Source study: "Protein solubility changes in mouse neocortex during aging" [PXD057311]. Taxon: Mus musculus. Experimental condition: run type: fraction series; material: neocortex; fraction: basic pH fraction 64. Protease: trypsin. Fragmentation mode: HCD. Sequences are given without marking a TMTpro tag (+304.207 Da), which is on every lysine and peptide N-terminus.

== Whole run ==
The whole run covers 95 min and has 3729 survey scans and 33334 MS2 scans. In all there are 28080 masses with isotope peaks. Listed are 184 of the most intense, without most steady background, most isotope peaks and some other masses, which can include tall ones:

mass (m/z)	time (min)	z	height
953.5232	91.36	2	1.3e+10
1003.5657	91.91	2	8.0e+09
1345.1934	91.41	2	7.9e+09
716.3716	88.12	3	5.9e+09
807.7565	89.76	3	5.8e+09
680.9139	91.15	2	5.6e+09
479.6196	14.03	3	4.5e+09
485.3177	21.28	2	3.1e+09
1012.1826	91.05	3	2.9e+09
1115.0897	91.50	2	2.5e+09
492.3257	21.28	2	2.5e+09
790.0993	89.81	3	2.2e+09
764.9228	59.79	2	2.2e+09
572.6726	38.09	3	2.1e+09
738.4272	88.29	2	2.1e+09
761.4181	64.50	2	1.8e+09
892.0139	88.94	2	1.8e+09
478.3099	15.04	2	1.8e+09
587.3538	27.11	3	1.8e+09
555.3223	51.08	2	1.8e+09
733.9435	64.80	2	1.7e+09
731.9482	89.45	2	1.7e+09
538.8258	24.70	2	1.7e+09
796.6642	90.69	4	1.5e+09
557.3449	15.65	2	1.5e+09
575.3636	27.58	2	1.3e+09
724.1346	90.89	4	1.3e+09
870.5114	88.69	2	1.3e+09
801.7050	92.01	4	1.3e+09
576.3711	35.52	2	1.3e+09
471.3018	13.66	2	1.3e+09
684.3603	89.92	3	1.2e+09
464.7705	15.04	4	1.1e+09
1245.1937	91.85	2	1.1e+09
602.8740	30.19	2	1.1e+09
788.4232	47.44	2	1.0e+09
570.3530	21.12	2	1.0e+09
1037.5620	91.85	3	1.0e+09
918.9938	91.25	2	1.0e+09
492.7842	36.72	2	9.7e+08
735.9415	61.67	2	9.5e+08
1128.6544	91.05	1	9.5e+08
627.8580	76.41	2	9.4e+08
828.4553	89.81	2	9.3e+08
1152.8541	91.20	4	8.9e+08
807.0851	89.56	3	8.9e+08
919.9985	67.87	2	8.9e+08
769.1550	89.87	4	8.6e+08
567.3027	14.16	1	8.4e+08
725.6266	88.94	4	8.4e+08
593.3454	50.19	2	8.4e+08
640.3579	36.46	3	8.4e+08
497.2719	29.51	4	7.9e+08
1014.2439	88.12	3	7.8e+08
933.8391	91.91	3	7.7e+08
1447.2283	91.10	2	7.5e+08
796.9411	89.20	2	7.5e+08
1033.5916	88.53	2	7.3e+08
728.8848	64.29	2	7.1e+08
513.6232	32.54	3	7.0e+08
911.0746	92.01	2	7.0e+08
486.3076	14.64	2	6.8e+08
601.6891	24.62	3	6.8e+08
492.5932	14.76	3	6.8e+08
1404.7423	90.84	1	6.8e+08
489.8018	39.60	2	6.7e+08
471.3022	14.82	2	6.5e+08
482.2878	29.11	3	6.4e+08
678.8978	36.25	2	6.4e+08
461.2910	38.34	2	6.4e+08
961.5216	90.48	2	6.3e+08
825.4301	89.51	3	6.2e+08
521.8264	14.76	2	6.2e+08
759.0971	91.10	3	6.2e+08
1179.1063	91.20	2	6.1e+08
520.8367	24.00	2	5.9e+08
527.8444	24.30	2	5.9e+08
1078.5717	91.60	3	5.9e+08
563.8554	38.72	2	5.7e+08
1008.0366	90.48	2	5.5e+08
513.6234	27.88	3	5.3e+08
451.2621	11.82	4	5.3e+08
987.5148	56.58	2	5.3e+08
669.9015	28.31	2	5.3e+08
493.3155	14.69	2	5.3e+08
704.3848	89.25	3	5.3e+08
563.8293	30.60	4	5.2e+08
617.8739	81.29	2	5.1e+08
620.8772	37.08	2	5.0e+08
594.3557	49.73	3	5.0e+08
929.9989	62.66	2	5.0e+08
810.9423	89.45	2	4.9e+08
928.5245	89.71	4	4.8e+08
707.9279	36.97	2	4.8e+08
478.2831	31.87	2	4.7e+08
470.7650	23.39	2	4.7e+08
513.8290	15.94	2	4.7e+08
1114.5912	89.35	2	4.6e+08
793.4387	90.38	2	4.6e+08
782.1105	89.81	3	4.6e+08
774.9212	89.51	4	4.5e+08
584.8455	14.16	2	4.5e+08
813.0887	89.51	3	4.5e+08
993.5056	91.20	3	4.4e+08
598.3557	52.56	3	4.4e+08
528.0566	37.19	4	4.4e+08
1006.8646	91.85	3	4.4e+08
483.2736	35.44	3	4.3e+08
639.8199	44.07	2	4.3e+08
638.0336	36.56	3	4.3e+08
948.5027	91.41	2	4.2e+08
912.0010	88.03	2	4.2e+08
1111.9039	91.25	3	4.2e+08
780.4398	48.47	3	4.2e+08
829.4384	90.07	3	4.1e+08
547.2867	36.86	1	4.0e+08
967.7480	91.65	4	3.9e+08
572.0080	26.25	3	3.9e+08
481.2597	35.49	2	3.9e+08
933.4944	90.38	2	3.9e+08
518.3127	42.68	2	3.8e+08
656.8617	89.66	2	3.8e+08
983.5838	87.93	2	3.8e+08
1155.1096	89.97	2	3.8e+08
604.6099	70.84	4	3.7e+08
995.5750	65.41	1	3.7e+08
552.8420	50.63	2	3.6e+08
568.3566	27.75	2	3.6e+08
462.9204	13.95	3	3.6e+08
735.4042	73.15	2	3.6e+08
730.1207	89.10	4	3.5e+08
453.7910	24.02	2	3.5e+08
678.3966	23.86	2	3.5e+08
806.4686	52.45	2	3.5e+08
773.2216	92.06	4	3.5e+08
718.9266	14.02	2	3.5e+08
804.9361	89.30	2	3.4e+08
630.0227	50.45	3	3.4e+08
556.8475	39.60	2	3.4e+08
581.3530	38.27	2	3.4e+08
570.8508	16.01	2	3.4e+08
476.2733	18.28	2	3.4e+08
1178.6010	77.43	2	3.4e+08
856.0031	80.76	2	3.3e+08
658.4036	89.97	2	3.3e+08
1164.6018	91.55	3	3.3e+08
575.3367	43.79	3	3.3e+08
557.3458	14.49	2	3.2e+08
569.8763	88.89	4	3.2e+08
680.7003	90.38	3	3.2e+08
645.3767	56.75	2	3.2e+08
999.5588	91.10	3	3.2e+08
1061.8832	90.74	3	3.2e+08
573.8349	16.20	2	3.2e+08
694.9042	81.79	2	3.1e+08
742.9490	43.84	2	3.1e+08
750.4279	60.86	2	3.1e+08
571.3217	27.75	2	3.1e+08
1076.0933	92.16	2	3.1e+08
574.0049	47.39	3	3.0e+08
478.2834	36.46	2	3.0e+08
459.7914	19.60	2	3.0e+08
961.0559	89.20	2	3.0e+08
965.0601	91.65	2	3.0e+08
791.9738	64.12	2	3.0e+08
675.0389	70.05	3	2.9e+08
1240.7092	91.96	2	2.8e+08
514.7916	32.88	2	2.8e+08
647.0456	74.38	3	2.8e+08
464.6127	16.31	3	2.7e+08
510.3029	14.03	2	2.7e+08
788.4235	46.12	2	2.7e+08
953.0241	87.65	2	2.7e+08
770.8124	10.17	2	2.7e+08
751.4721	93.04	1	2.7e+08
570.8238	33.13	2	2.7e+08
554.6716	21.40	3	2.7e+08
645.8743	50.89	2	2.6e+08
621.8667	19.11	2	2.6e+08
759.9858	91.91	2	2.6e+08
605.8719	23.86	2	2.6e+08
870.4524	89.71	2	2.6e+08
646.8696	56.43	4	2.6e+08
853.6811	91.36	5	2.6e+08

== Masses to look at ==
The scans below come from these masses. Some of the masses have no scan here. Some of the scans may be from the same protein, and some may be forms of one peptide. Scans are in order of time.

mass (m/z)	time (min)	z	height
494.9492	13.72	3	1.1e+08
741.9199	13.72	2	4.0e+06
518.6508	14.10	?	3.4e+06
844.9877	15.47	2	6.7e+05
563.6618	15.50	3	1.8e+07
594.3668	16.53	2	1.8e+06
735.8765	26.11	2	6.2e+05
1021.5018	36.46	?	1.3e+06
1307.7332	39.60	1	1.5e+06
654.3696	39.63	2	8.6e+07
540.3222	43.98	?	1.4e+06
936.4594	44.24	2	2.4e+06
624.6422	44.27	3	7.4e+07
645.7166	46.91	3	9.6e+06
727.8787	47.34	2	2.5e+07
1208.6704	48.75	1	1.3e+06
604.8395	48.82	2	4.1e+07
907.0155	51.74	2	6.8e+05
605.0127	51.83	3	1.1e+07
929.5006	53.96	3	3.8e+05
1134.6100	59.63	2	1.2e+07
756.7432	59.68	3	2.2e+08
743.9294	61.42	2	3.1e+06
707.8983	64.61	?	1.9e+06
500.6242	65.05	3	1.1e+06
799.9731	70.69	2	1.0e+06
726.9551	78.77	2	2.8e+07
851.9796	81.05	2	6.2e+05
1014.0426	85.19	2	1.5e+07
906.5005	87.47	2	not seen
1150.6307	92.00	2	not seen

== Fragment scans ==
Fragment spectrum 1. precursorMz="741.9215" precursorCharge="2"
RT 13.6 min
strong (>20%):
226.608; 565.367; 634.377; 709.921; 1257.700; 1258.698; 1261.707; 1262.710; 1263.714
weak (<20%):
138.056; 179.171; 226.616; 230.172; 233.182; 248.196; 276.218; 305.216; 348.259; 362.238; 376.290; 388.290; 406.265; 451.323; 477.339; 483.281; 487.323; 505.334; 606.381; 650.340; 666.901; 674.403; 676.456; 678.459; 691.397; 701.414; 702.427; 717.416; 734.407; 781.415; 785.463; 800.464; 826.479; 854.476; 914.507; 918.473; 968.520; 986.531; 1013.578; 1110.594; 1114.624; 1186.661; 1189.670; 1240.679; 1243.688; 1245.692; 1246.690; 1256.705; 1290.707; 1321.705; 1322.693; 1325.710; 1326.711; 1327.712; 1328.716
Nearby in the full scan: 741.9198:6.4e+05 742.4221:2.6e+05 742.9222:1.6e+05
Peak assignments: y1 at 451.323 | y2 at 565.367 | y3 at 702.427 | b1 at 406.265 | b2 at 505.334 | b3 at 634.377 | b4 at 781.415 | b5 at 918.473 | y4-CH4SO at 785.463 | y5-CH4SO at 914.507 | y6-CH4SO at 1013.578 | b2-H2O at 487.323 | b4-CH4SO at 717.416 | b5-CH4SO at 854.476 | b6-CH4SO at 968.520 | a2 at 477.339 | a3 at 606.381 | precursor-CH4SO++ at 709.921 | intact tag at 305.216
Rank 1: TVEM(+15.99)HNK (0.99)
From: Hexokinase-1 (Hk1, P17710)

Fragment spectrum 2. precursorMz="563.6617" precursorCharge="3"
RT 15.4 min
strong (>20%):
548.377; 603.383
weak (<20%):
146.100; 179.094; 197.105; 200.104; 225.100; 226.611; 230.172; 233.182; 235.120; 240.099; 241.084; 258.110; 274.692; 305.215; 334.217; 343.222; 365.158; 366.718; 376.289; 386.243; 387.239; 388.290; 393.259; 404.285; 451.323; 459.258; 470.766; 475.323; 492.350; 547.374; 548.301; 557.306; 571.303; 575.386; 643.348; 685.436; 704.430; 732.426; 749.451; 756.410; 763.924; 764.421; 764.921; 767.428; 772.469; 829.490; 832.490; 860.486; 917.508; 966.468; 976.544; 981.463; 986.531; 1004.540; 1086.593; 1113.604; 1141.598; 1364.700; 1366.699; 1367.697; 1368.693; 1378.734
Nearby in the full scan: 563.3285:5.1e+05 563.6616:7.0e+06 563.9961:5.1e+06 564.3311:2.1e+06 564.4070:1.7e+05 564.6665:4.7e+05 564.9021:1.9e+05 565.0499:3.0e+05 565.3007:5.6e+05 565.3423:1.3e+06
Peak assignments: y1 at 451.323 | y2 at 548.377 | y2++ at 274.692 | y3 at 685.436 | y3++ at 343.222 | y4 at 772.469 | y5 at 829.490 | y7 at 1086.593 | y9++ at 643.348 | b1 at 404.285 | b2 at 475.323 | b3 at 603.383 | b4 at 732.426 | b5 at 860.486 | b6 at 917.508 | b7 at 1004.540 | b8 at 1141.598 | b8++ at 571.303 | y6-NH3++ at 470.766 | b7-H2O at 986.531 | a1 at 376.289 | a3 at 575.386 | a4 at 704.430 | a5 at 832.490 | a7 at 976.544 | a8 at 1113.604 | internal-SH-CO at 197.105 | internal-AQ at 200.104 | internal-SH at 225.100 | internal-HP at 235.120 | internal-QE-H2O at 240.099 | internal-QE at 258.110 | intact tag at 305.215
Rank 1: VAQEQGSHPK (0.99)
From: Myosin-14 (Myh14, Q6URW6)

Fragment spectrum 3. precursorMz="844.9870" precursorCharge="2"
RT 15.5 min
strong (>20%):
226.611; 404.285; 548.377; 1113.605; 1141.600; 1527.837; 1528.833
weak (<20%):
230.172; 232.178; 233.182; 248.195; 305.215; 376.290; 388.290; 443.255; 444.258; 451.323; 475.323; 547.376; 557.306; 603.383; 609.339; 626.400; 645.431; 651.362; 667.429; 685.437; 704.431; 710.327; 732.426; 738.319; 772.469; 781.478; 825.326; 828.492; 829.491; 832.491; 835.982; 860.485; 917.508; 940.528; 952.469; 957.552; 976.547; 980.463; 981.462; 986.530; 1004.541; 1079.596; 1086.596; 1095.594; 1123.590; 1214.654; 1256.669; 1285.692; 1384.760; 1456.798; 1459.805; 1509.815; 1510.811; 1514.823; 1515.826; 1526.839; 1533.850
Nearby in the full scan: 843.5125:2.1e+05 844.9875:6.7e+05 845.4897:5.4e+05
Same neutral mass as scan 2, at another charge and at about the same time. Recurring here: that scan's b7, b8, y1, y2, y3, y4, y5 and y7.
Peak assignments: y1 at 451.323 | y2 at 548.377 | y3 at 685.437 | y4 at 772.469 | y5 at 829.491 | y6 at 957.552 | y7 at 1086.596 | y8 at 1214.654 | y9 at 1285.692 | b1 at 404.285 | b2 at 475.323 | b3 at 603.383 | b4 at 732.426 | b5 at 860.485 | b6 at 917.508 | b7 at 1004.541 | b8 at 1141.600 | y3-H2O at 667.429 | y6-NH3 at 940.528 | b7-H2O at 986.530 | b8-H2O at 1123.590 | a1 at 376.290 | a4 at 704.431 | a5 at 832.491 | a7 at 976.547 | a8 at 1113.605 | precursor-H2O++ at 835.982 | intact tag at 305.215
Rank 1: VAQEQGSHPK (0.99)
From: Myosin-14 (Myh14, Q6URW6)

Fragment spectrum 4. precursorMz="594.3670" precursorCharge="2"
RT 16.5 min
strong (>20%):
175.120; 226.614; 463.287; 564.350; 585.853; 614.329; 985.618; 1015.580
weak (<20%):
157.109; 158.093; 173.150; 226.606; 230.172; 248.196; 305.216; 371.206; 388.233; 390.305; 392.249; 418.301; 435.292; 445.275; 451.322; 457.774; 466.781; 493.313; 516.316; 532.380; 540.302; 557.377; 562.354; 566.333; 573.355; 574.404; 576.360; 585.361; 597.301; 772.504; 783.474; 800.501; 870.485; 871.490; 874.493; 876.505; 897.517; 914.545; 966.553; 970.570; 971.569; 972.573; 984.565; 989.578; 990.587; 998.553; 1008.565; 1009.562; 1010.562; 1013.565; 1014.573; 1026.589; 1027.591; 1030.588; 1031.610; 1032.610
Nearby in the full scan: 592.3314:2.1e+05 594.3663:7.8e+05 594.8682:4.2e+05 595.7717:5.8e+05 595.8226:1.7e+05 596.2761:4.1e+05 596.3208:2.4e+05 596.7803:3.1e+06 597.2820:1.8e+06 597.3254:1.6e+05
Peak assignments: y1 at 175.120 | y3 at 388.233 | y5 at 614.329 | b1 at 418.301 | b2 at 574.404 | b4 at 800.501 | b5 at 914.545 | b5++ at 457.774 | y1-H2O at 157.109 | y1-NH3 at 158.093 | y3-NH3 at 371.206 | y5-NH3 at 597.301 | b2-NH3 at 557.377 | b4-NH3 at 783.474 | b5-NH3 at 897.517 | a1 at 390.305 | a4 at 772.504 | precursor-H2O++ at 585.361 | precursor-NH3++ at 585.853 | intact tag at 305.216
Rank 1: LRPENVR (0.90)
From: Insulin-degrading enzyme (Ide, Q9JHR7)

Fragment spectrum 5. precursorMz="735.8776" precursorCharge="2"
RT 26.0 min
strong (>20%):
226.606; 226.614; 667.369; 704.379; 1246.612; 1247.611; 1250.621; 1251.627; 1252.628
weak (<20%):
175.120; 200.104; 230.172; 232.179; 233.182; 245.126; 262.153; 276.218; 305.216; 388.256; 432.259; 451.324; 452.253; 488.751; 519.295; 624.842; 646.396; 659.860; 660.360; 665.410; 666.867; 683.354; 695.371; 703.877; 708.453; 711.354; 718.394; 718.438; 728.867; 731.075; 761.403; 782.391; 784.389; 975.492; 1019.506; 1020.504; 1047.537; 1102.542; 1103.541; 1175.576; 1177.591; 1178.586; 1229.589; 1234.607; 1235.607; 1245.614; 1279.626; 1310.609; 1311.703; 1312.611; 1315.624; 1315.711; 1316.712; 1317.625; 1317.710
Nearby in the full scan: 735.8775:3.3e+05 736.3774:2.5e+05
Peak assignments: y1 at 175.120 | y2 at 262.153 | y4 at 432.259 | y9 at 1019.506 | b1 at 452.253 | b3 at 711.354 | b4 at 782.391 | y2-NH3 at 245.126 | b2-CH4SO at 519.295 | b4-CH4SO at 718.394 | b6-CH4SO at 975.492 | a3 at 683.354 | precursor-CH4SO++ at 703.877 | intact tag at 305.216
Rank 1: M(+15.99)MQAQEAVSR (0.90)
From: Amyloid-beta A4 precursor protein-binding family A member 2 (Apba2, P98084) (or a close relative)

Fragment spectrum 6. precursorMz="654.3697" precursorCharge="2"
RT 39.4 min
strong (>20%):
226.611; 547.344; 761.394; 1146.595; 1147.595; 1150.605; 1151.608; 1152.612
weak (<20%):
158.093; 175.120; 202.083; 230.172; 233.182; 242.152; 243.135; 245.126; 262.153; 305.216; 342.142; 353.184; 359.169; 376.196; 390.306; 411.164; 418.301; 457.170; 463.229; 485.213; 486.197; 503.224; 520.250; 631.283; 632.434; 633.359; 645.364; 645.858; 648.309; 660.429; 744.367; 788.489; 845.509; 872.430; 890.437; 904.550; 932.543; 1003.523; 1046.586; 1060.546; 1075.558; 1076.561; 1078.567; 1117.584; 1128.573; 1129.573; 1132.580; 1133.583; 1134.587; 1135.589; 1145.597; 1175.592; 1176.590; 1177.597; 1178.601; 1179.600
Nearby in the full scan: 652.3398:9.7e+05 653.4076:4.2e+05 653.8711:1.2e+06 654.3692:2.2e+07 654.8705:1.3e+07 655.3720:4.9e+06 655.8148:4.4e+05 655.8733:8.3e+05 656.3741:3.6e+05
Peak assignments: y1 at 175.120 | y2 at 262.153 | y3 at 376.196 | y4 at 463.229 | y5 at 520.250 | y6 at 648.309 | y7 at 761.394 | y8 at 890.437 | b1 at 418.301 | b2 at 547.344 | b3 at 660.429 | b4 at 788.489 | b5 at 845.509 | b6 at 932.543 | b7 at 1046.586 | y1-NH3 at 158.093 | y2-NH3 at 245.126 | y3-NH3 at 359.169 | y5-NH3 at 503.224 | y6-NH3 at 631.283 | y7-NH3 at 744.367 | y8-H2O at 872.430 | a1 at 390.306 | a3 at 632.434 | a6 at 904.550 | precursor-H2O++ at 645.364 | precursor-NH3++ at 645.858 | intact tag at 305.216
Rank 1: LELQGSNSR (0.99)
From: Nucleolin (Ncl, P09405)

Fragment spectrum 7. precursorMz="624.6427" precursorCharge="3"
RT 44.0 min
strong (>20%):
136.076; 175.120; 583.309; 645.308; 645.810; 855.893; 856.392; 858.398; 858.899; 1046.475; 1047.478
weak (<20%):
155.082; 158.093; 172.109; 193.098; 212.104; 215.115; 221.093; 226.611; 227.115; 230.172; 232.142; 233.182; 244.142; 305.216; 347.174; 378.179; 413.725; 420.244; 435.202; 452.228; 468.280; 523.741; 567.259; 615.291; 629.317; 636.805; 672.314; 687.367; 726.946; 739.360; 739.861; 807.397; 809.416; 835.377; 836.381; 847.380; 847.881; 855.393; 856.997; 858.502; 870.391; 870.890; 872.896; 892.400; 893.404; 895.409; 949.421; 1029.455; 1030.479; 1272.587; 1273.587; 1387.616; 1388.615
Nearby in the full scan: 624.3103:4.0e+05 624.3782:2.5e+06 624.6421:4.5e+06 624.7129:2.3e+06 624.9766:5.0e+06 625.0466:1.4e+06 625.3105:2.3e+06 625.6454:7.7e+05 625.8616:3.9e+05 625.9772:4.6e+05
Peak assignments: y1 at 175.120 | y2 at 232.142 | y4 at 452.228 | y5 at 615.291 | y6 at 672.314 | y7 at 835.377 | y8 at 892.400 | y9 at 949.421 | y10 at 1046.475 | y10++ at 523.741 | y12++ at 645.308 | b1 at 468.280 | b2 at 583.309 | b4++ at 413.725 | b9++ at 629.317 | b11++ at 739.360 | y1-NH3 at 158.093 | y2-NH3 at 215.115 | y3-NH3 at 378.179 | y4-NH3 at 435.202 | y10-NH3 at 1029.455 | y12-NH3 at 1272.587 | y13-NH3 at 1387.616 | b4-NH3 at 809.416 | internal-PG at 155.082 | internal-GY-CO at 193.098 | internal-PGG at 212.104 | internal-GY at 221.093 | internal-SR at 244.142 | imm. Y at 136.076 | intact tag at 305.216 | y12++ isotope at 645.810 | b11++ isotope at 739.861 | y7 isotope at 836.381 | y8 isotope at 893.404 | y10 isotope at 1047.478 | y12-NH3 isotope at 1273.587
Rank 1: YDSRPGGYGYGYGR (0.99)
From: RNA-binding protein 3 (Rbm3, O89086)

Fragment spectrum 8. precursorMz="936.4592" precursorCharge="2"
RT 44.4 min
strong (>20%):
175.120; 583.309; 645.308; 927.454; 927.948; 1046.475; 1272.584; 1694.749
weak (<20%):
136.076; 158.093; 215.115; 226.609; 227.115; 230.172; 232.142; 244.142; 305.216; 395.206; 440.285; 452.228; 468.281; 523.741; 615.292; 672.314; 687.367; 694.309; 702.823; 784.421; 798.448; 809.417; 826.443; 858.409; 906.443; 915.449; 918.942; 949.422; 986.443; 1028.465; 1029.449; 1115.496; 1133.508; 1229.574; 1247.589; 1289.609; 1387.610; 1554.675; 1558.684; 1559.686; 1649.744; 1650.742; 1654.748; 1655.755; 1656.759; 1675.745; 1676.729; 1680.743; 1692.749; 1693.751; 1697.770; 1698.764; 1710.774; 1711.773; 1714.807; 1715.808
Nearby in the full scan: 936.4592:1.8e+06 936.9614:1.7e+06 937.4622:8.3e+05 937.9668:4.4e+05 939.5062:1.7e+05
The same neutral mass as scan 7, at another charge and at about the same time. Recurring here: scan 7's y2, y4, y5, y6, y9, y10, y10++ and y12++.
Peak assignments: y1 at 175.120 | y2 at 232.142 | y3 at 395.206 | y4 at 452.228 | y5 at 615.292 | y6 at 672.314 | y9 at 949.422 | y10 at 1046.475 | y10++ at 523.741 | y12 at 1289.609 | y12++ at 645.308 | y13++ at 702.823 | b1 at 468.281 | b2 at 583.309 | b4 at 826.443 | y1-NH3 at 158.093 | y2-NH3 at 215.115 | y10-NH3 at 1029.449 | y12-NH3 at 1272.584 | y13-NH3 at 1387.610 | y13-NH3++ at 694.309 | b4-NH3 at 809.417 | a1 at 440.285 | a4 at 798.448 | precursor-H2O++ at 927.454 | precursor-NH3++ at 927.948 | internal-SR at 244.142 | imm. Y at 136.076 | intact tag at 305.216
Rank 1: YDSRPGGYGYGYGR (0.99)
From: RNA-binding protein 3 (Rbm3, O89086)

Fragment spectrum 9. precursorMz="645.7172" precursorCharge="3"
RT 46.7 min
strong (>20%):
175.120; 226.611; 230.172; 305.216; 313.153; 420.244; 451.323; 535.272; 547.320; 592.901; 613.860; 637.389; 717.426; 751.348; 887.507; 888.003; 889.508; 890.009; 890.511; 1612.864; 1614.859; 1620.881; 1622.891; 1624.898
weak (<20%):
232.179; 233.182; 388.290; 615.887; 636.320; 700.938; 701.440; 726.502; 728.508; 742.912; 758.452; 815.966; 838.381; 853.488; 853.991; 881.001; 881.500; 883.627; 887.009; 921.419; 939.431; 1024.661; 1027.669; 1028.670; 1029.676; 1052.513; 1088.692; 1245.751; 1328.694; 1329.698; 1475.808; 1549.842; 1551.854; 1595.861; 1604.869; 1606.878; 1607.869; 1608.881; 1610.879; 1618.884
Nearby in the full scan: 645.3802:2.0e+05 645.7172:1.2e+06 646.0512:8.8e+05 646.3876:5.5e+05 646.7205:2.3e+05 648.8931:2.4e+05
Peak assignments: y1 at 451.323 | y2 at 883.627 | y5++ at 592.901 | y7++ at 700.938 | y8++ at 758.452 | b1 at 420.244 | b2 at 535.272 | b3 at 636.320 | b4 at 751.348 | b5 at 838.381 | b6 at 939.431 | b7 at 1052.513 | b8++ at 742.912 | b6-H2O at 921.419 | intact tag at 305.216 | y7++ isotope at 701.440
Rank 1: DDTDSTLKK (0.99)
From: Symplekin (Sympk, Q80X82)

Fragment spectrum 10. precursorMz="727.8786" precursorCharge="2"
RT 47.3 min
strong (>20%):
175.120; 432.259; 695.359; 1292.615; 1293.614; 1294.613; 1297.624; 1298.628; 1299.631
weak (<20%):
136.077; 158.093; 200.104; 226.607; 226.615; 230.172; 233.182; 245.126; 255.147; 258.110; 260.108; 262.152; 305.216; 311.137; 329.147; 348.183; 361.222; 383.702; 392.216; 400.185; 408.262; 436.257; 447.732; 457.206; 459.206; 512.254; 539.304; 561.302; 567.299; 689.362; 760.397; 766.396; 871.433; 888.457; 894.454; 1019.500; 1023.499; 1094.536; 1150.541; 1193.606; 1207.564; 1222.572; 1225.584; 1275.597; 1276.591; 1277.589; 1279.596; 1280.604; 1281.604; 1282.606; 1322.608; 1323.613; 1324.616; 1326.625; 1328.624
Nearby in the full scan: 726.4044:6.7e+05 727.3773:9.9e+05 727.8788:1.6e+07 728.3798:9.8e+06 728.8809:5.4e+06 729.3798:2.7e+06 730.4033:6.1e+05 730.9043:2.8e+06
Relative to scan 5, the neutral mass is about 16.00 Da lighter. Recurring here: that scan's y1, y2, y4 and y9. Shifted by that mass: that scan's b1 to 436.257, b3 to 695.359, b4 to 766.396.
Peak assignments: y1 at 175.120 | y2 at 262.152 | y3 at 361.222 | y4 at 432.259 | y5 at 561.302 | y6 at 689.362 | y7 at 760.397 | y8 at 888.457 | y9 at 1019.500 | b1 at 436.257 | b2 at 567.299 | b3 at 695.359 | b4 at 766.396 | b5 at 894.454 | b6 at 1023.499 | b7 at 1094.536 | b8 at 1193.606 | y1-NH3 at 158.093 | y2-NH3 at 245.126 | y8-NH3 at 871.433 | a1 at 408.262 | a2 at 539.304 | internal-AQE-H2O at 311.137 | internal-AQE at 329.147 | internal-AQEA at 400.185 | internal-QAQE at 457.206 | internal-MQAQ at 459.206 | intact tag at 305.216
Rank 1: MMQAQEAVSR (0.99)
From: Amyloid-beta A4 precursor protein-binding family A member 2 (Apba2, P98084) (or a close relative)

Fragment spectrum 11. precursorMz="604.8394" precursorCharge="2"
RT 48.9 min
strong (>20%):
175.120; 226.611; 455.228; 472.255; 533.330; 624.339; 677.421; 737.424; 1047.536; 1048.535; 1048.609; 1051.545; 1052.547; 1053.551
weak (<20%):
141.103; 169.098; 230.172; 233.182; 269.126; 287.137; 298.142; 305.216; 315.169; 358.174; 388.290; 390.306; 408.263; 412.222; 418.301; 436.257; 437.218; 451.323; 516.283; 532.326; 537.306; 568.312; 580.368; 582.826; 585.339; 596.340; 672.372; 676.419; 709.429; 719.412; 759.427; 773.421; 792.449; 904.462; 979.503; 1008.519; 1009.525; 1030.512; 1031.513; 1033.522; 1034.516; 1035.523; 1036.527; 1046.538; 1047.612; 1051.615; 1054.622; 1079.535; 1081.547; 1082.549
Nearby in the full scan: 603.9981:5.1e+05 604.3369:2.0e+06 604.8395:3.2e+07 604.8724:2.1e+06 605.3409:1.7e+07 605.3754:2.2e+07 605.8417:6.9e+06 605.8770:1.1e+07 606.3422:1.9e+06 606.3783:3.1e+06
Peak assignments: y1 at 175.120 | y4 at 472.255 | y5 at 585.339 | y6 at 672.372 | y7 at 773.421 | b1 at 436.257 | b2 at 537.306 | b3 at 624.339 | b4 at 737.424 | y2-NH3 at 287.137 | y3-NH3 at 358.174 | y4-NH3 at 455.228 | y5-NH3 at 568.312 | b4-H2O at 719.412 | a1 at 408.263 | a3 at 596.340 | a4 at 709.429 | internal-PAE at 298.142 | intact tag at 305.216
Rank 1: MTSLPAER (0.99)
From: Glycylpeptide N-tetradecanoyltransferase 1 (Nmt1, O70310)

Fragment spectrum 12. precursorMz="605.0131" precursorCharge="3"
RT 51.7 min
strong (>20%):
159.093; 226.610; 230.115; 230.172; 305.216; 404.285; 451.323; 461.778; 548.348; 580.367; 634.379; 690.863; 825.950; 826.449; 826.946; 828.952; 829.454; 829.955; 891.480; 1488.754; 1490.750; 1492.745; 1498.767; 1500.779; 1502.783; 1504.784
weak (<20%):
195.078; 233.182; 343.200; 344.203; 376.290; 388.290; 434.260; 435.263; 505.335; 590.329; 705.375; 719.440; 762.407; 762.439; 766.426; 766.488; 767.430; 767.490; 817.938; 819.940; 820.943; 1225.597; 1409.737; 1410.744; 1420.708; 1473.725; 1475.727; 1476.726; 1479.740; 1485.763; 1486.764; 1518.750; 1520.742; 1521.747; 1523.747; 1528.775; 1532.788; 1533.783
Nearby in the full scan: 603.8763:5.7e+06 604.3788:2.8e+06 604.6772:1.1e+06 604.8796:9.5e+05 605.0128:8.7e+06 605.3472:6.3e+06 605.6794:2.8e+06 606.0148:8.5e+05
Peak assignments: y1 at 451.323 | y2 at 580.367 | y4++ at 461.778 | y6++ at 590.329 | y8 at 1409.737 | y8++ at 705.375 | b1 at 404.285 | b2 at 505.335 | b3 at 634.379 | b4 at 762.439 | b5 at 891.480 | y3-NH3 at 719.440 | a1 at 376.290 | imm. W at 159.093 | intact tag at 305.216 | y8 isotope at 1410.744
Rank 1: VTEQEWREK (0.99)
From: Clathrin light chain B (Cltb, Q6IRU5)

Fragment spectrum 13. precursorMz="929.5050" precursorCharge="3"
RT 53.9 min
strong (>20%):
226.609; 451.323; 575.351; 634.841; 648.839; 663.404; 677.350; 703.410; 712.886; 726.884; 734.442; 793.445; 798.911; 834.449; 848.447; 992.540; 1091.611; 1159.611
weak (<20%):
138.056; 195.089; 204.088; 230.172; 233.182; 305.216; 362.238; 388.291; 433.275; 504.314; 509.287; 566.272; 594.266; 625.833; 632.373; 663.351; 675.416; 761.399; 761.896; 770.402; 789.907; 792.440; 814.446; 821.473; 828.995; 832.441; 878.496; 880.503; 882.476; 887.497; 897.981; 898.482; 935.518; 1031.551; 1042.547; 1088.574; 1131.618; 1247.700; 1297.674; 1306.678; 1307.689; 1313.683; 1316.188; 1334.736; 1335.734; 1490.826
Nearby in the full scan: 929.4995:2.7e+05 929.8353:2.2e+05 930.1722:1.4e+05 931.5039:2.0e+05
Peak assignments: y1 at 451.323 | y3 at 663.404 | y4 at 734.442 | y5 at 821.473 | y6 at 878.496 | y7 at 935.518 | y8 at 992.540 | y9 at 1091.611 | y11 at 1247.700 | y12 at 1334.736 | y14 at 1490.826 | y15++ at 814.446 | y21++ at 1042.547 | b1 at 362.238 | b2 at 433.275 | b3 at 504.314 | b4 at 575.351 | b5 at 632.373 | b6 at 703.410 | b8 at 887.497 | b10 at 1031.551 | b11 at 1088.574 | b12 at 1159.611 | b13++ at 648.839 | b14++ at 677.350 | b15++ at 726.884 | b16++ at 770.402 | b17++ at 798.911 | b18++ at 848.447 | b19++ at 897.981 | b16-H2O++ at 761.399 | b17-H2O++ at 789.907 | a6 at 675.416 | a12 at 1131.618 | internal-HG at 195.089 | intact tag at 305.216 | b16-H2O++ isotope at 761.896 | b19++ isotope at 898.482 | y12 isotope at 1335.734
Rank 1: GAAAGAPSGSGAHGVSGVVGGGSAPDK (0.99)
From: BTB/POZ domain-containing protein KCTD8 (Kctd8, Q50H33)

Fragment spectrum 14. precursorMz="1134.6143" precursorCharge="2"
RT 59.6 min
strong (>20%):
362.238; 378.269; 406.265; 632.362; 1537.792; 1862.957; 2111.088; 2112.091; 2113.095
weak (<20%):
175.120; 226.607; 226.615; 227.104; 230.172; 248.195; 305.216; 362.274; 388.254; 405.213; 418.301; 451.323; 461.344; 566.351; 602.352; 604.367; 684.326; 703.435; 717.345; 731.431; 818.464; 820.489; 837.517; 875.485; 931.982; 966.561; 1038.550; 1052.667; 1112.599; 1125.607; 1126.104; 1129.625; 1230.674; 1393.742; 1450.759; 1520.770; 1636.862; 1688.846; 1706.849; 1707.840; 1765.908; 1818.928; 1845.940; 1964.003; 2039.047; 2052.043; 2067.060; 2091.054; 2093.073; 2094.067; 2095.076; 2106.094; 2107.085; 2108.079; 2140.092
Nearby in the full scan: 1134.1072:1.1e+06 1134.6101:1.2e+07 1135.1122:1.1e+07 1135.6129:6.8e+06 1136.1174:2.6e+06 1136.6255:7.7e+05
Peak assignments: y1 at 175.120 | y3 at 405.213 | y4 at 837.517 | y5 at 966.561 | y6 at 1129.625 | y7 at 1230.674 | y8 at 1393.742 | y9 at 1450.759 | y10 at 1537.792 | y11 at 1636.862 | y12 at 1765.908 | y13 at 1862.957 | y13++ at 931.982 | b1 at 406.265 | b3 at 632.362 | b4 at 731.431 | b5 at 818.464 | b6 at 875.485 | b7 at 1038.550 | y4-NH3 at 820.489 | y6-NH3 at 1112.599 | y10-NH3 at 1520.770 | y13-NH3 at 1845.940 | a1 at 378.269 | a3 at 604.367 | a4 at 703.435 | precursor-H2O++ at 1125.607 | precursor-NH3++ at 1126.104 | internal-PE at 227.104 | intact tag at 305.216
Rank 1: TPEVSGYTYEKTER (0.99)
From: Microtubule-associated protein 1B (Map1b, P14873)

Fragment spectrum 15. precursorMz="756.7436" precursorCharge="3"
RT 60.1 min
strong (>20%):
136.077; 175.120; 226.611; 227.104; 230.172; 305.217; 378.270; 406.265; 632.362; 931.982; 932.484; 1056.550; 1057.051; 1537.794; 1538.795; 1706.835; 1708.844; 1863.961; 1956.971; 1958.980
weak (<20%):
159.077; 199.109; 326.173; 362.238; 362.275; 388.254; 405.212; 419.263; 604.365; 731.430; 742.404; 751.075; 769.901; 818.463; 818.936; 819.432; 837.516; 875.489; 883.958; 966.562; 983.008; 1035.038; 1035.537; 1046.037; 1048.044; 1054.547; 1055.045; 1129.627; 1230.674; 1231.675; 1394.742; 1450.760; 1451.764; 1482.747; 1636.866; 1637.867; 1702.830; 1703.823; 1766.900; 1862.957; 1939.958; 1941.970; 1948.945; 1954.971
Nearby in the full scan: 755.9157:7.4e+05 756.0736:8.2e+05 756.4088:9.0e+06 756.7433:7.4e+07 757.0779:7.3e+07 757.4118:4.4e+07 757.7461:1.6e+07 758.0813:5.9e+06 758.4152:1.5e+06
Same neutral mass as scan 14, at another charge and at about the same time. The peaks in common include scan 14's y5, y6, y7, y9, y10, y11, y13 and y13++.
Peak assignments: y1 at 175.120 | y3 at 405.212 | y4 at 837.516 | y4++ at 419.263 | y5 at 966.562 | y6 at 1129.627 | y7 at 1230.674 | y9 at 1450.760 | y10 at 1537.794 | y11 at 1636.866 | y11++ at 818.936 | y13 at 1862.957 | y13++ at 931.982 | b1 at 406.265 | b3 at 632.362 | b4 at 731.430 | b5 at 818.463 | b6 at 875.489 | a1 at 378.270 | a3 at 604.365 | precursor-NH3+++ at 751.075 | internal-PEV at 326.173 | imm. Y at 136.077 | intact tag at 305.217 | y11++ isotope at 819.432 | y7 isotope at 1231.675 | y9 isotope at 1451.764 | y11 isotope at 1637.867
Rank 1: TPEVSGYTYEKTER (0.99)
From: Microtubule-associated protein 1B (Map1b, P14873)

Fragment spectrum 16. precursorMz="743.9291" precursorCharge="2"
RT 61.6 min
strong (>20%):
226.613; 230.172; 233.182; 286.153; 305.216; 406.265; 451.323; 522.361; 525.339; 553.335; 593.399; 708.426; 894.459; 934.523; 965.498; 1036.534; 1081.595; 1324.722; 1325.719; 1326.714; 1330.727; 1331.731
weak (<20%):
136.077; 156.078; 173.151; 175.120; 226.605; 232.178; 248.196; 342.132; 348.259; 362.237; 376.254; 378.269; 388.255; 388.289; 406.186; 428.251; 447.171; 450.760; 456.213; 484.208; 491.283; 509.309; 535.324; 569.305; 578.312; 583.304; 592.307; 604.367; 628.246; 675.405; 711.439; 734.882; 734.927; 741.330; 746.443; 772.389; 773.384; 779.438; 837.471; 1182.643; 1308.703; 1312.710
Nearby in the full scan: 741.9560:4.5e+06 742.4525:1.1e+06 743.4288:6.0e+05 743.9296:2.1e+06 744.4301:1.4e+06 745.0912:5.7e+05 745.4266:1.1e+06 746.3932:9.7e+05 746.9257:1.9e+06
Peak assignments: y1 at 451.323 | y2 at 522.361 | y3 at 593.399 | y4 at 708.426 | y5 at 837.471 | y6 at 934.523 | y7 at 1081.595 | b1 at 406.265 | b2 at 553.335 | b4 at 779.438 | b5 at 894.459 | b6 at 965.498 | b7 at 1036.534 | b2-H2O at 535.324 | a1 at 378.269 | a2 at 525.339 | precursor-H2O++ at 734.927 | internal-PED at 342.132 | internal-PEDAA at 484.208 | intact tag at 305.216
Rank 1: TFPEDAAK (0.99)
From: Ubiquitin carboxyl-terminal hydrolase 54 (Usp54, Q8BL06)

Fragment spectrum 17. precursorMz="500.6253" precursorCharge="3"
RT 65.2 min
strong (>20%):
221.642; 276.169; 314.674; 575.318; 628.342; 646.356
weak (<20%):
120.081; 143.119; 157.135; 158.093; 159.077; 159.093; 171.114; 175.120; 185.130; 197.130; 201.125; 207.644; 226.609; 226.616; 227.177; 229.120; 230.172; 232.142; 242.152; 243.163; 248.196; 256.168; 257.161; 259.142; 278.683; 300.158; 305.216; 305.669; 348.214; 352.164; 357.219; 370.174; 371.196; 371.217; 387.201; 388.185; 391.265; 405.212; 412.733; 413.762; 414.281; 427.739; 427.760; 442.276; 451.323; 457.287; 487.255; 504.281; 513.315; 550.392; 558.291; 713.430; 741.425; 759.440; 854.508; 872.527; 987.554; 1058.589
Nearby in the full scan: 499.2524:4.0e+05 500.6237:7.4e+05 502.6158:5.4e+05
Peak assignments: y1 at 175.120 | y2 at 276.169 | y3 at 405.212 | y4 at 504.281 | y5 at 575.318 | y6 at 646.356 | y7 at 759.440 | y8 at 872.527 | y9 at 987.554 | y10 at 1058.589 | b1 at 442.276 | b1++ at 221.642 | b2 at 513.315 | b2++ at 257.161 | b3 at 628.342 | b3++ at 314.674 | b4 at 741.425 | b4++ at 371.217 | b5 at 854.508 | b5++ at 427.760 | y1-NH3 at 158.093 | y2-NH3 at 259.142 | y3-H2O at 387.201 | y3-NH3 at 388.185 | y4-NH3 at 487.255 | y5-NH3 at 558.291 | b3-H2O++ at 305.669 | a1 at 414.281 | a4 at 713.430 | internal-AV-CO at 143.119 | internal-LA-CO at 157.135 | internal-AV at 171.114 | internal-LA at 185.130 | internal-DI-CO at 201.125 | internal-IL at 227.177 | internal-DI at 229.120 | internal-AAV at 242.152 | internal-LAA at 256.168 | internal-ADI at 300.158 | internal-AAVE at 371.196 | intact tag at 305.216
Rank 1: HADILAAVETR (0.99)
From: F-box only protein 28 (Fbxo28, Q8BIG4)

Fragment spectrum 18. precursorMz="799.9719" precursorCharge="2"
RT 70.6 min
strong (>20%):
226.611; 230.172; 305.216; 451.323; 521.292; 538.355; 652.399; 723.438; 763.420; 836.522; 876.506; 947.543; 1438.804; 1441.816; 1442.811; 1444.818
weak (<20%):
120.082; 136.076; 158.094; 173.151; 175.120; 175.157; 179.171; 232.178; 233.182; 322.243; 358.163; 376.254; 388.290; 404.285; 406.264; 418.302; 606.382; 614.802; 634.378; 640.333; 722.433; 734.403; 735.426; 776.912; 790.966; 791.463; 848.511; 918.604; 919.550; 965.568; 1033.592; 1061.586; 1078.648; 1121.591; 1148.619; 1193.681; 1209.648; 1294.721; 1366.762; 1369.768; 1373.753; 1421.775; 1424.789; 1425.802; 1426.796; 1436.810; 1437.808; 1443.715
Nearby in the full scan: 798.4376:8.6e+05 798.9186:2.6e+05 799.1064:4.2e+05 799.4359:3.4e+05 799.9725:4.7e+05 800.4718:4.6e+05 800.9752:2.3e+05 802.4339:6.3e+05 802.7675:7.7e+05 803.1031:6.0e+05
Peak assignments: y1 at 451.323 | y2 at 538.355 | y3 at 652.399 | y4 at 723.438 | y5 at 836.522 | y6 at 965.568 | y7 at 1078.648 | y8 at 1193.681 | b1 at 406.264 | b2 at 521.292 | b3 at 634.378 | b4 at 763.420 | b5 at 876.506 | b6 at 947.543 | b7 at 1061.586 | b8 at 1148.619 | a3 at 606.382 | a4 at 735.426 | a5 at 848.511 | a6 at 919.550 | a7 at 1033.592 | precursor-H2O++ at 790.966 | precursor-NH3++ at 791.463 | internal-DLE at 358.163 | intact tag at 305.216
Rank 1: TDLEIANSK (0.99)
From: Phosphatidylinositol 4-phosphate 3-kinase C2 domain-containing subunit alpha (Pik3c2a, Q61194)

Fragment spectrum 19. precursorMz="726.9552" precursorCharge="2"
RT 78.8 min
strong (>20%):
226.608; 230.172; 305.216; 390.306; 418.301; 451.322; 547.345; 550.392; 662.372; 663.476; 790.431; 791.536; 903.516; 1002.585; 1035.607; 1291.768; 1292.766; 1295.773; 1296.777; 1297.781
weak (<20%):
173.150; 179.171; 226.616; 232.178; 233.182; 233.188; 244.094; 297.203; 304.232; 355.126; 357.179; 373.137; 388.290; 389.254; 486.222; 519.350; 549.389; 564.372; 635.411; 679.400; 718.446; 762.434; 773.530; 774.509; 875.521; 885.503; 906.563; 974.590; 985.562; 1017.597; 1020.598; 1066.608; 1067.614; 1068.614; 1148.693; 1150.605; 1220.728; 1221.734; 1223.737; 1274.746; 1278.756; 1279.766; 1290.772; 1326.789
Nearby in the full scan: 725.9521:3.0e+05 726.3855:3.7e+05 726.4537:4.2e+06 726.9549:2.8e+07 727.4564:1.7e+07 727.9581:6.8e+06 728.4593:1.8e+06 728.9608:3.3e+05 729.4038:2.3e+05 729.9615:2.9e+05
Peak assignments: y1 at 451.322 | y2 at 550.392 | y3 at 663.476 | y4 at 791.536 | y5 at 906.563 | y6 at 1035.607 | b1 at 418.301 | b2 at 547.345 | b3 at 662.372 | b4 at 790.431 | b5 at 903.516 | b6 at 1002.585 | y4-H2O at 773.530 | y4-NH3 at 774.509 | y6-H2O at 1017.597 | b5-H2O at 885.503 | b6-NH3 at 985.562 | a1 at 390.306 | a2 at 519.350 | a4 at 762.434 | a5 at 875.521 | a6 at 974.590 | precursor-NH3++ at 718.446 | internal-DQ at 244.094 | internal-EDQ-H2O at 355.126 | internal-DQI at 357.179 | internal-EDQ at 373.137 | internal-EDQI at 486.222 | intact tag at 305.216
Rank 1: IEDQIVK (0.85); else LEDQIVK (0.15)
Leucine and isoleucine cannot be told apart here.
From: Insulin-degrading enzyme (Ide, Q9JHR7)

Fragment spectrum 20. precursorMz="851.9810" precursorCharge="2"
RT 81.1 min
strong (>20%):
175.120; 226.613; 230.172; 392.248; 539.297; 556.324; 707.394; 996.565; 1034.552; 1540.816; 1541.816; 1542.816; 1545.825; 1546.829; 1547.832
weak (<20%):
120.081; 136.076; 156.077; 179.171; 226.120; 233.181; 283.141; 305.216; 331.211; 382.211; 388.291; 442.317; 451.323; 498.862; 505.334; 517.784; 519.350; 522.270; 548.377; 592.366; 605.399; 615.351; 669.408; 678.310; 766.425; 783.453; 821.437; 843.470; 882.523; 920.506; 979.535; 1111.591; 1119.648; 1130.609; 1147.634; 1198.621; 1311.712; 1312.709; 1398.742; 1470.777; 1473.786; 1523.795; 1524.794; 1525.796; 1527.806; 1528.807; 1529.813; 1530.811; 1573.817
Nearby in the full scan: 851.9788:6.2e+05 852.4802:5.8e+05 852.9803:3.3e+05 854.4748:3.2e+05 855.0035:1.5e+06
Peak assignments: y1 at 175.120 | y3 at 331.211 | y5 at 556.324 | y6 at 669.408 | y7 at 783.453 | y8 at 882.523 | y9 at 996.565 | y10 at 1111.591 | y11 at 1198.621 | y12 at 1311.712 | b1 at 392.248 | b2 at 505.334 | b3 at 592.366 | b4 at 707.394 | b5 at 821.437 | b6 at 920.506 | b7 at 1034.552 | b8 at 1147.634 | y5-NH3 at 539.297 | y7-NH3 at 766.425 | y9-NH3 at 979.535 | b8-NH3 at 1130.609 | precursor-NH3++ at 843.470 | internal-PQG at 283.141 | internal-PQGV at 382.211 | intact tag at 305.216 | y12 isotope at 1312.709
Rank 1: SLSDNVNLPQGVR (0.99)
From: Serine/threonine-protein kinase DCLK2 (Dclk2, Q6PGN3)

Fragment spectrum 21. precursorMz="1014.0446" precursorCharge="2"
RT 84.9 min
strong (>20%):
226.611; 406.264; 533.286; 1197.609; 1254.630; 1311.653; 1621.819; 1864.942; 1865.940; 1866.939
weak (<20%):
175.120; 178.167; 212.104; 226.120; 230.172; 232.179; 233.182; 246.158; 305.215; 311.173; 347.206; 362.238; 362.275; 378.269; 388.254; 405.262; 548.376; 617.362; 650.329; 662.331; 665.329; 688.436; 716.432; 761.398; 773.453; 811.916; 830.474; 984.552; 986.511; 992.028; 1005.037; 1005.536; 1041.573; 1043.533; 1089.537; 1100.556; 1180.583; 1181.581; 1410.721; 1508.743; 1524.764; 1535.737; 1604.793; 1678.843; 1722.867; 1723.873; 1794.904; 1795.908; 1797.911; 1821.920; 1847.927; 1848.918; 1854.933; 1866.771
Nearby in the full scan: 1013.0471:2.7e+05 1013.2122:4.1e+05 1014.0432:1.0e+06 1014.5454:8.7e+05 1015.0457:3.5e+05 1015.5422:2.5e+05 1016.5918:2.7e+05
Peak assignments: y1 at 175.120 | y2 at 246.158 | y3 at 347.206 | y4 at 533.286 | y5 at 662.331 | y6 at 761.398 | y8 at 986.511 | y9 at 1043.533 | y10 at 1100.556 | y11 at 1197.609 | y12 at 1254.630 | y13 at 1311.653 | y14 at 1410.721 | y15 at 1524.764 | y16 at 1621.819 | b1 at 406.264 | b3 at 617.362 | b4 at 716.432 | b5 at 773.453 | b6 at 830.474 | b8 at 984.552 | b9 at 1041.573 | y11-NH3 at 1180.583 | y16-NH3 at 1604.793 | a1 at 378.269 | a4 at 688.436 | precursor-H2O++ at 1005.037 | precursor-NH3++ at 1005.536 | internal-PN at 212.104 | internal-PQ at 226.120 | internal-PNV at 311.173 | intact tag at 305.215 | y11-NH3 isotope at 1181.581
Rank 1: TPNVGGPGGPQVEWTAR (0.99)
From: Myosin-14 (Myh14, Q6URW6)

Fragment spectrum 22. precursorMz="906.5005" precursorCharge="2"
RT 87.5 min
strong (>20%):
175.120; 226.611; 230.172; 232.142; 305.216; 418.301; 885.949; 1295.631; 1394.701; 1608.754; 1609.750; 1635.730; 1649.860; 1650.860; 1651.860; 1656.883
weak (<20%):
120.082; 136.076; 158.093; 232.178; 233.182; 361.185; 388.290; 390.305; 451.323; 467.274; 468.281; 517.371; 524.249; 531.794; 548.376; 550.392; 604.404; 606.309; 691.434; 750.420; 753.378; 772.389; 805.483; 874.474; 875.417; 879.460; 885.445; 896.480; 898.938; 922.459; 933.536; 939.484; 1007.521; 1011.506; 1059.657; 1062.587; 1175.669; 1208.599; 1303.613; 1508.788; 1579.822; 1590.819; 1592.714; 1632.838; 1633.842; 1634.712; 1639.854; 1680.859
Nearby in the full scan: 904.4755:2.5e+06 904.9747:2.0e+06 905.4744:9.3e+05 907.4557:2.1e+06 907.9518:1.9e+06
Peak assignments: y1 at 175.120 | y2 at 232.142 | y3 at 361.185 | y4 at 524.249 | y6 at 750.420 | y7 at 879.460 | y8 at 1007.521 | y10 at 1208.599 | y11 at 1295.631 | y12 at 1394.701 | b1 at 418.301 | b2 at 517.371 | b3 at 604.404 | b4 at 691.434 | b5 at 805.483 | b6 at 933.536 | b7 at 1062.587 | b8 at 1175.669 | y1-NH3 at 158.093 | a1 at 390.305 | imm. Y at 136.076 | intact tag at 305.216
Rank 1: IVSSNQELIYEGR (0.99)
From: Serine/threonine-protein kinase TBK1 (Tbk1, Q9WUN2)

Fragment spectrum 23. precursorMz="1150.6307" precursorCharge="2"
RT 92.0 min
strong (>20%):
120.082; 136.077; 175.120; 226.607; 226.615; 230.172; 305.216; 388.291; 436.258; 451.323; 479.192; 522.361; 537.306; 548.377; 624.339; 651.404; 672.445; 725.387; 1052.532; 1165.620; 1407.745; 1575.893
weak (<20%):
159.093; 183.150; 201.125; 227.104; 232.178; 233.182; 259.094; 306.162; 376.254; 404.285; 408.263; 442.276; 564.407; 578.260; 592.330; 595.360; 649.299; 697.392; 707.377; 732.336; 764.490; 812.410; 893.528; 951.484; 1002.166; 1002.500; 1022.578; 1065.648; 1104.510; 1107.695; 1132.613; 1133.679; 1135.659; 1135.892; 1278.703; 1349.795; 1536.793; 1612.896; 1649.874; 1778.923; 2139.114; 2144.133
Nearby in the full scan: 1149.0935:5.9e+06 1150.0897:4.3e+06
Peak assignments: y1 at 451.323 | y2 at 522.361 | y3 at 651.404 | y4 at 764.490 | y5 at 893.528 | y6 at 1022.578 | y7 at 1135.659 | y9 at 1349.795 | y11 at 1575.893 | b1 at 436.258 | b2 at 537.306 | b3 at 624.339 | b4 at 725.387 | b6 at 951.484 | b7 at 1052.532 | b8 at 1165.620 | b9 at 1278.703 | b10 at 1407.745 | b11 at 1536.793 | b12 at 1649.874 | b13 at 1778.923 | b4-H2O at 707.377 | a1 at 408.263 | a4 at 697.392 | internal-PE at 227.104 | internal-EE at 259.094 | intact tag at 305.216
Rank 1: MTSTPETLLEEIEAK (0.90)
From: UPF3 regulator of nonsense transcripts homolog B (yeast) (Upf3b, Q3ULL6)

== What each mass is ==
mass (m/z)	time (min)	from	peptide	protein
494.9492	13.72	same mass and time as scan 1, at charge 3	TVEM(+15.99)HNK	Hk1
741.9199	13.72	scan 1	TVEM(+15.99)HNK	Hk1
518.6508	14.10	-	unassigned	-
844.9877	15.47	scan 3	VAQEQGSHPK	Myh14
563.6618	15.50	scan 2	VAQEQGSHPK	Myh14
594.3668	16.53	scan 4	LRPENVR	Ide
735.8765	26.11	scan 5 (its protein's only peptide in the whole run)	M(+15.99)MQAQEAVSR	Apba2 (or a close relative) (rests on one peptide)
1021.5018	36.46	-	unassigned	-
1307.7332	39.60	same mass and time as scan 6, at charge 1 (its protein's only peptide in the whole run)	LELQGSNSR	Ncl (rests on one peptide)
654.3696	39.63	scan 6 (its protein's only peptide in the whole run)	LELQGSNSR	Ncl (rests on one peptide)
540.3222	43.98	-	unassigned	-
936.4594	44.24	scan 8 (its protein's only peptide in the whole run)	YDSRPGGYGYGYGR	Rbm3 (rests on one peptide)
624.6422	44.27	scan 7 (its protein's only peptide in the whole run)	YDSRPGGYGYGYGR	Rbm3 (rests on one peptide)
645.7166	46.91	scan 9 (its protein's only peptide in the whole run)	DDTDSTLKK	Sympk (rests on one peptide)
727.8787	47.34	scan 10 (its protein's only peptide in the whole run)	MMQAQEAVSR	Apba2 (or a close relative) (rests on one peptide)
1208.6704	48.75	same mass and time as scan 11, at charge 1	MTSLPAER	Nmt1
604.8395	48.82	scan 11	MTSLPAER	Nmt1
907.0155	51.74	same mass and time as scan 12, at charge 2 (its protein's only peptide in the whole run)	VTEQEWREK	Cltb (rests on one peptide)
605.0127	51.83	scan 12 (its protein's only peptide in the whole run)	VTEQEWREK	Cltb (rests on one peptide)
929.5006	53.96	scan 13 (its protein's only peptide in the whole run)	GAAAGAPSGSGAHGVSGVVGGGSAPDK	Kctd8 (rests on one peptide)
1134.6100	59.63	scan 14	TPEVSGYTYEKTER	Map1b
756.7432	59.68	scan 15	TPEVSGYTYEKTER	Map1b
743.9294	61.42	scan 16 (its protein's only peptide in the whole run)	TFPEDAAK	Usp54 (rests on one peptide)
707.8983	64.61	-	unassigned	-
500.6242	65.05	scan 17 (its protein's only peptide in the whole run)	HADILAAVETR	Fbxo28 (rests on one peptide)
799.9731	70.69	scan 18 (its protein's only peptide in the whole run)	TDLEIANSK	Pik3c2a (rests on one peptide)
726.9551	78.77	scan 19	IEDQIVK	Ide
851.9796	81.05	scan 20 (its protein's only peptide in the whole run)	SLSDNVNLPQGVR	Dclk2 (rests on one peptide)
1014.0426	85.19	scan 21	TPNVGGPGGPQVEWTAR	Myh14
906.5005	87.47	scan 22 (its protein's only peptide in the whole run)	IVSSNQELIYEGR	Tbk1 (rests on one peptide)
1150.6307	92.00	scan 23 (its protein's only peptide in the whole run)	MTSTPETLLEEIEAK	Upf3b (rests on one peptide)

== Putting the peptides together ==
- Scans 2, 3 and 21: 2 peptides of Myosin-14 (Myh14, Q6URW6). These scans cover residues 33-49 and 576-585 of its 2000 residues.
- Scans 4 and 19: 2 peptides of Insulin-degrading enzyme (Ide, Q9JHR7). These scans cover residues 50-56 and 471-477 of its 1019 residues.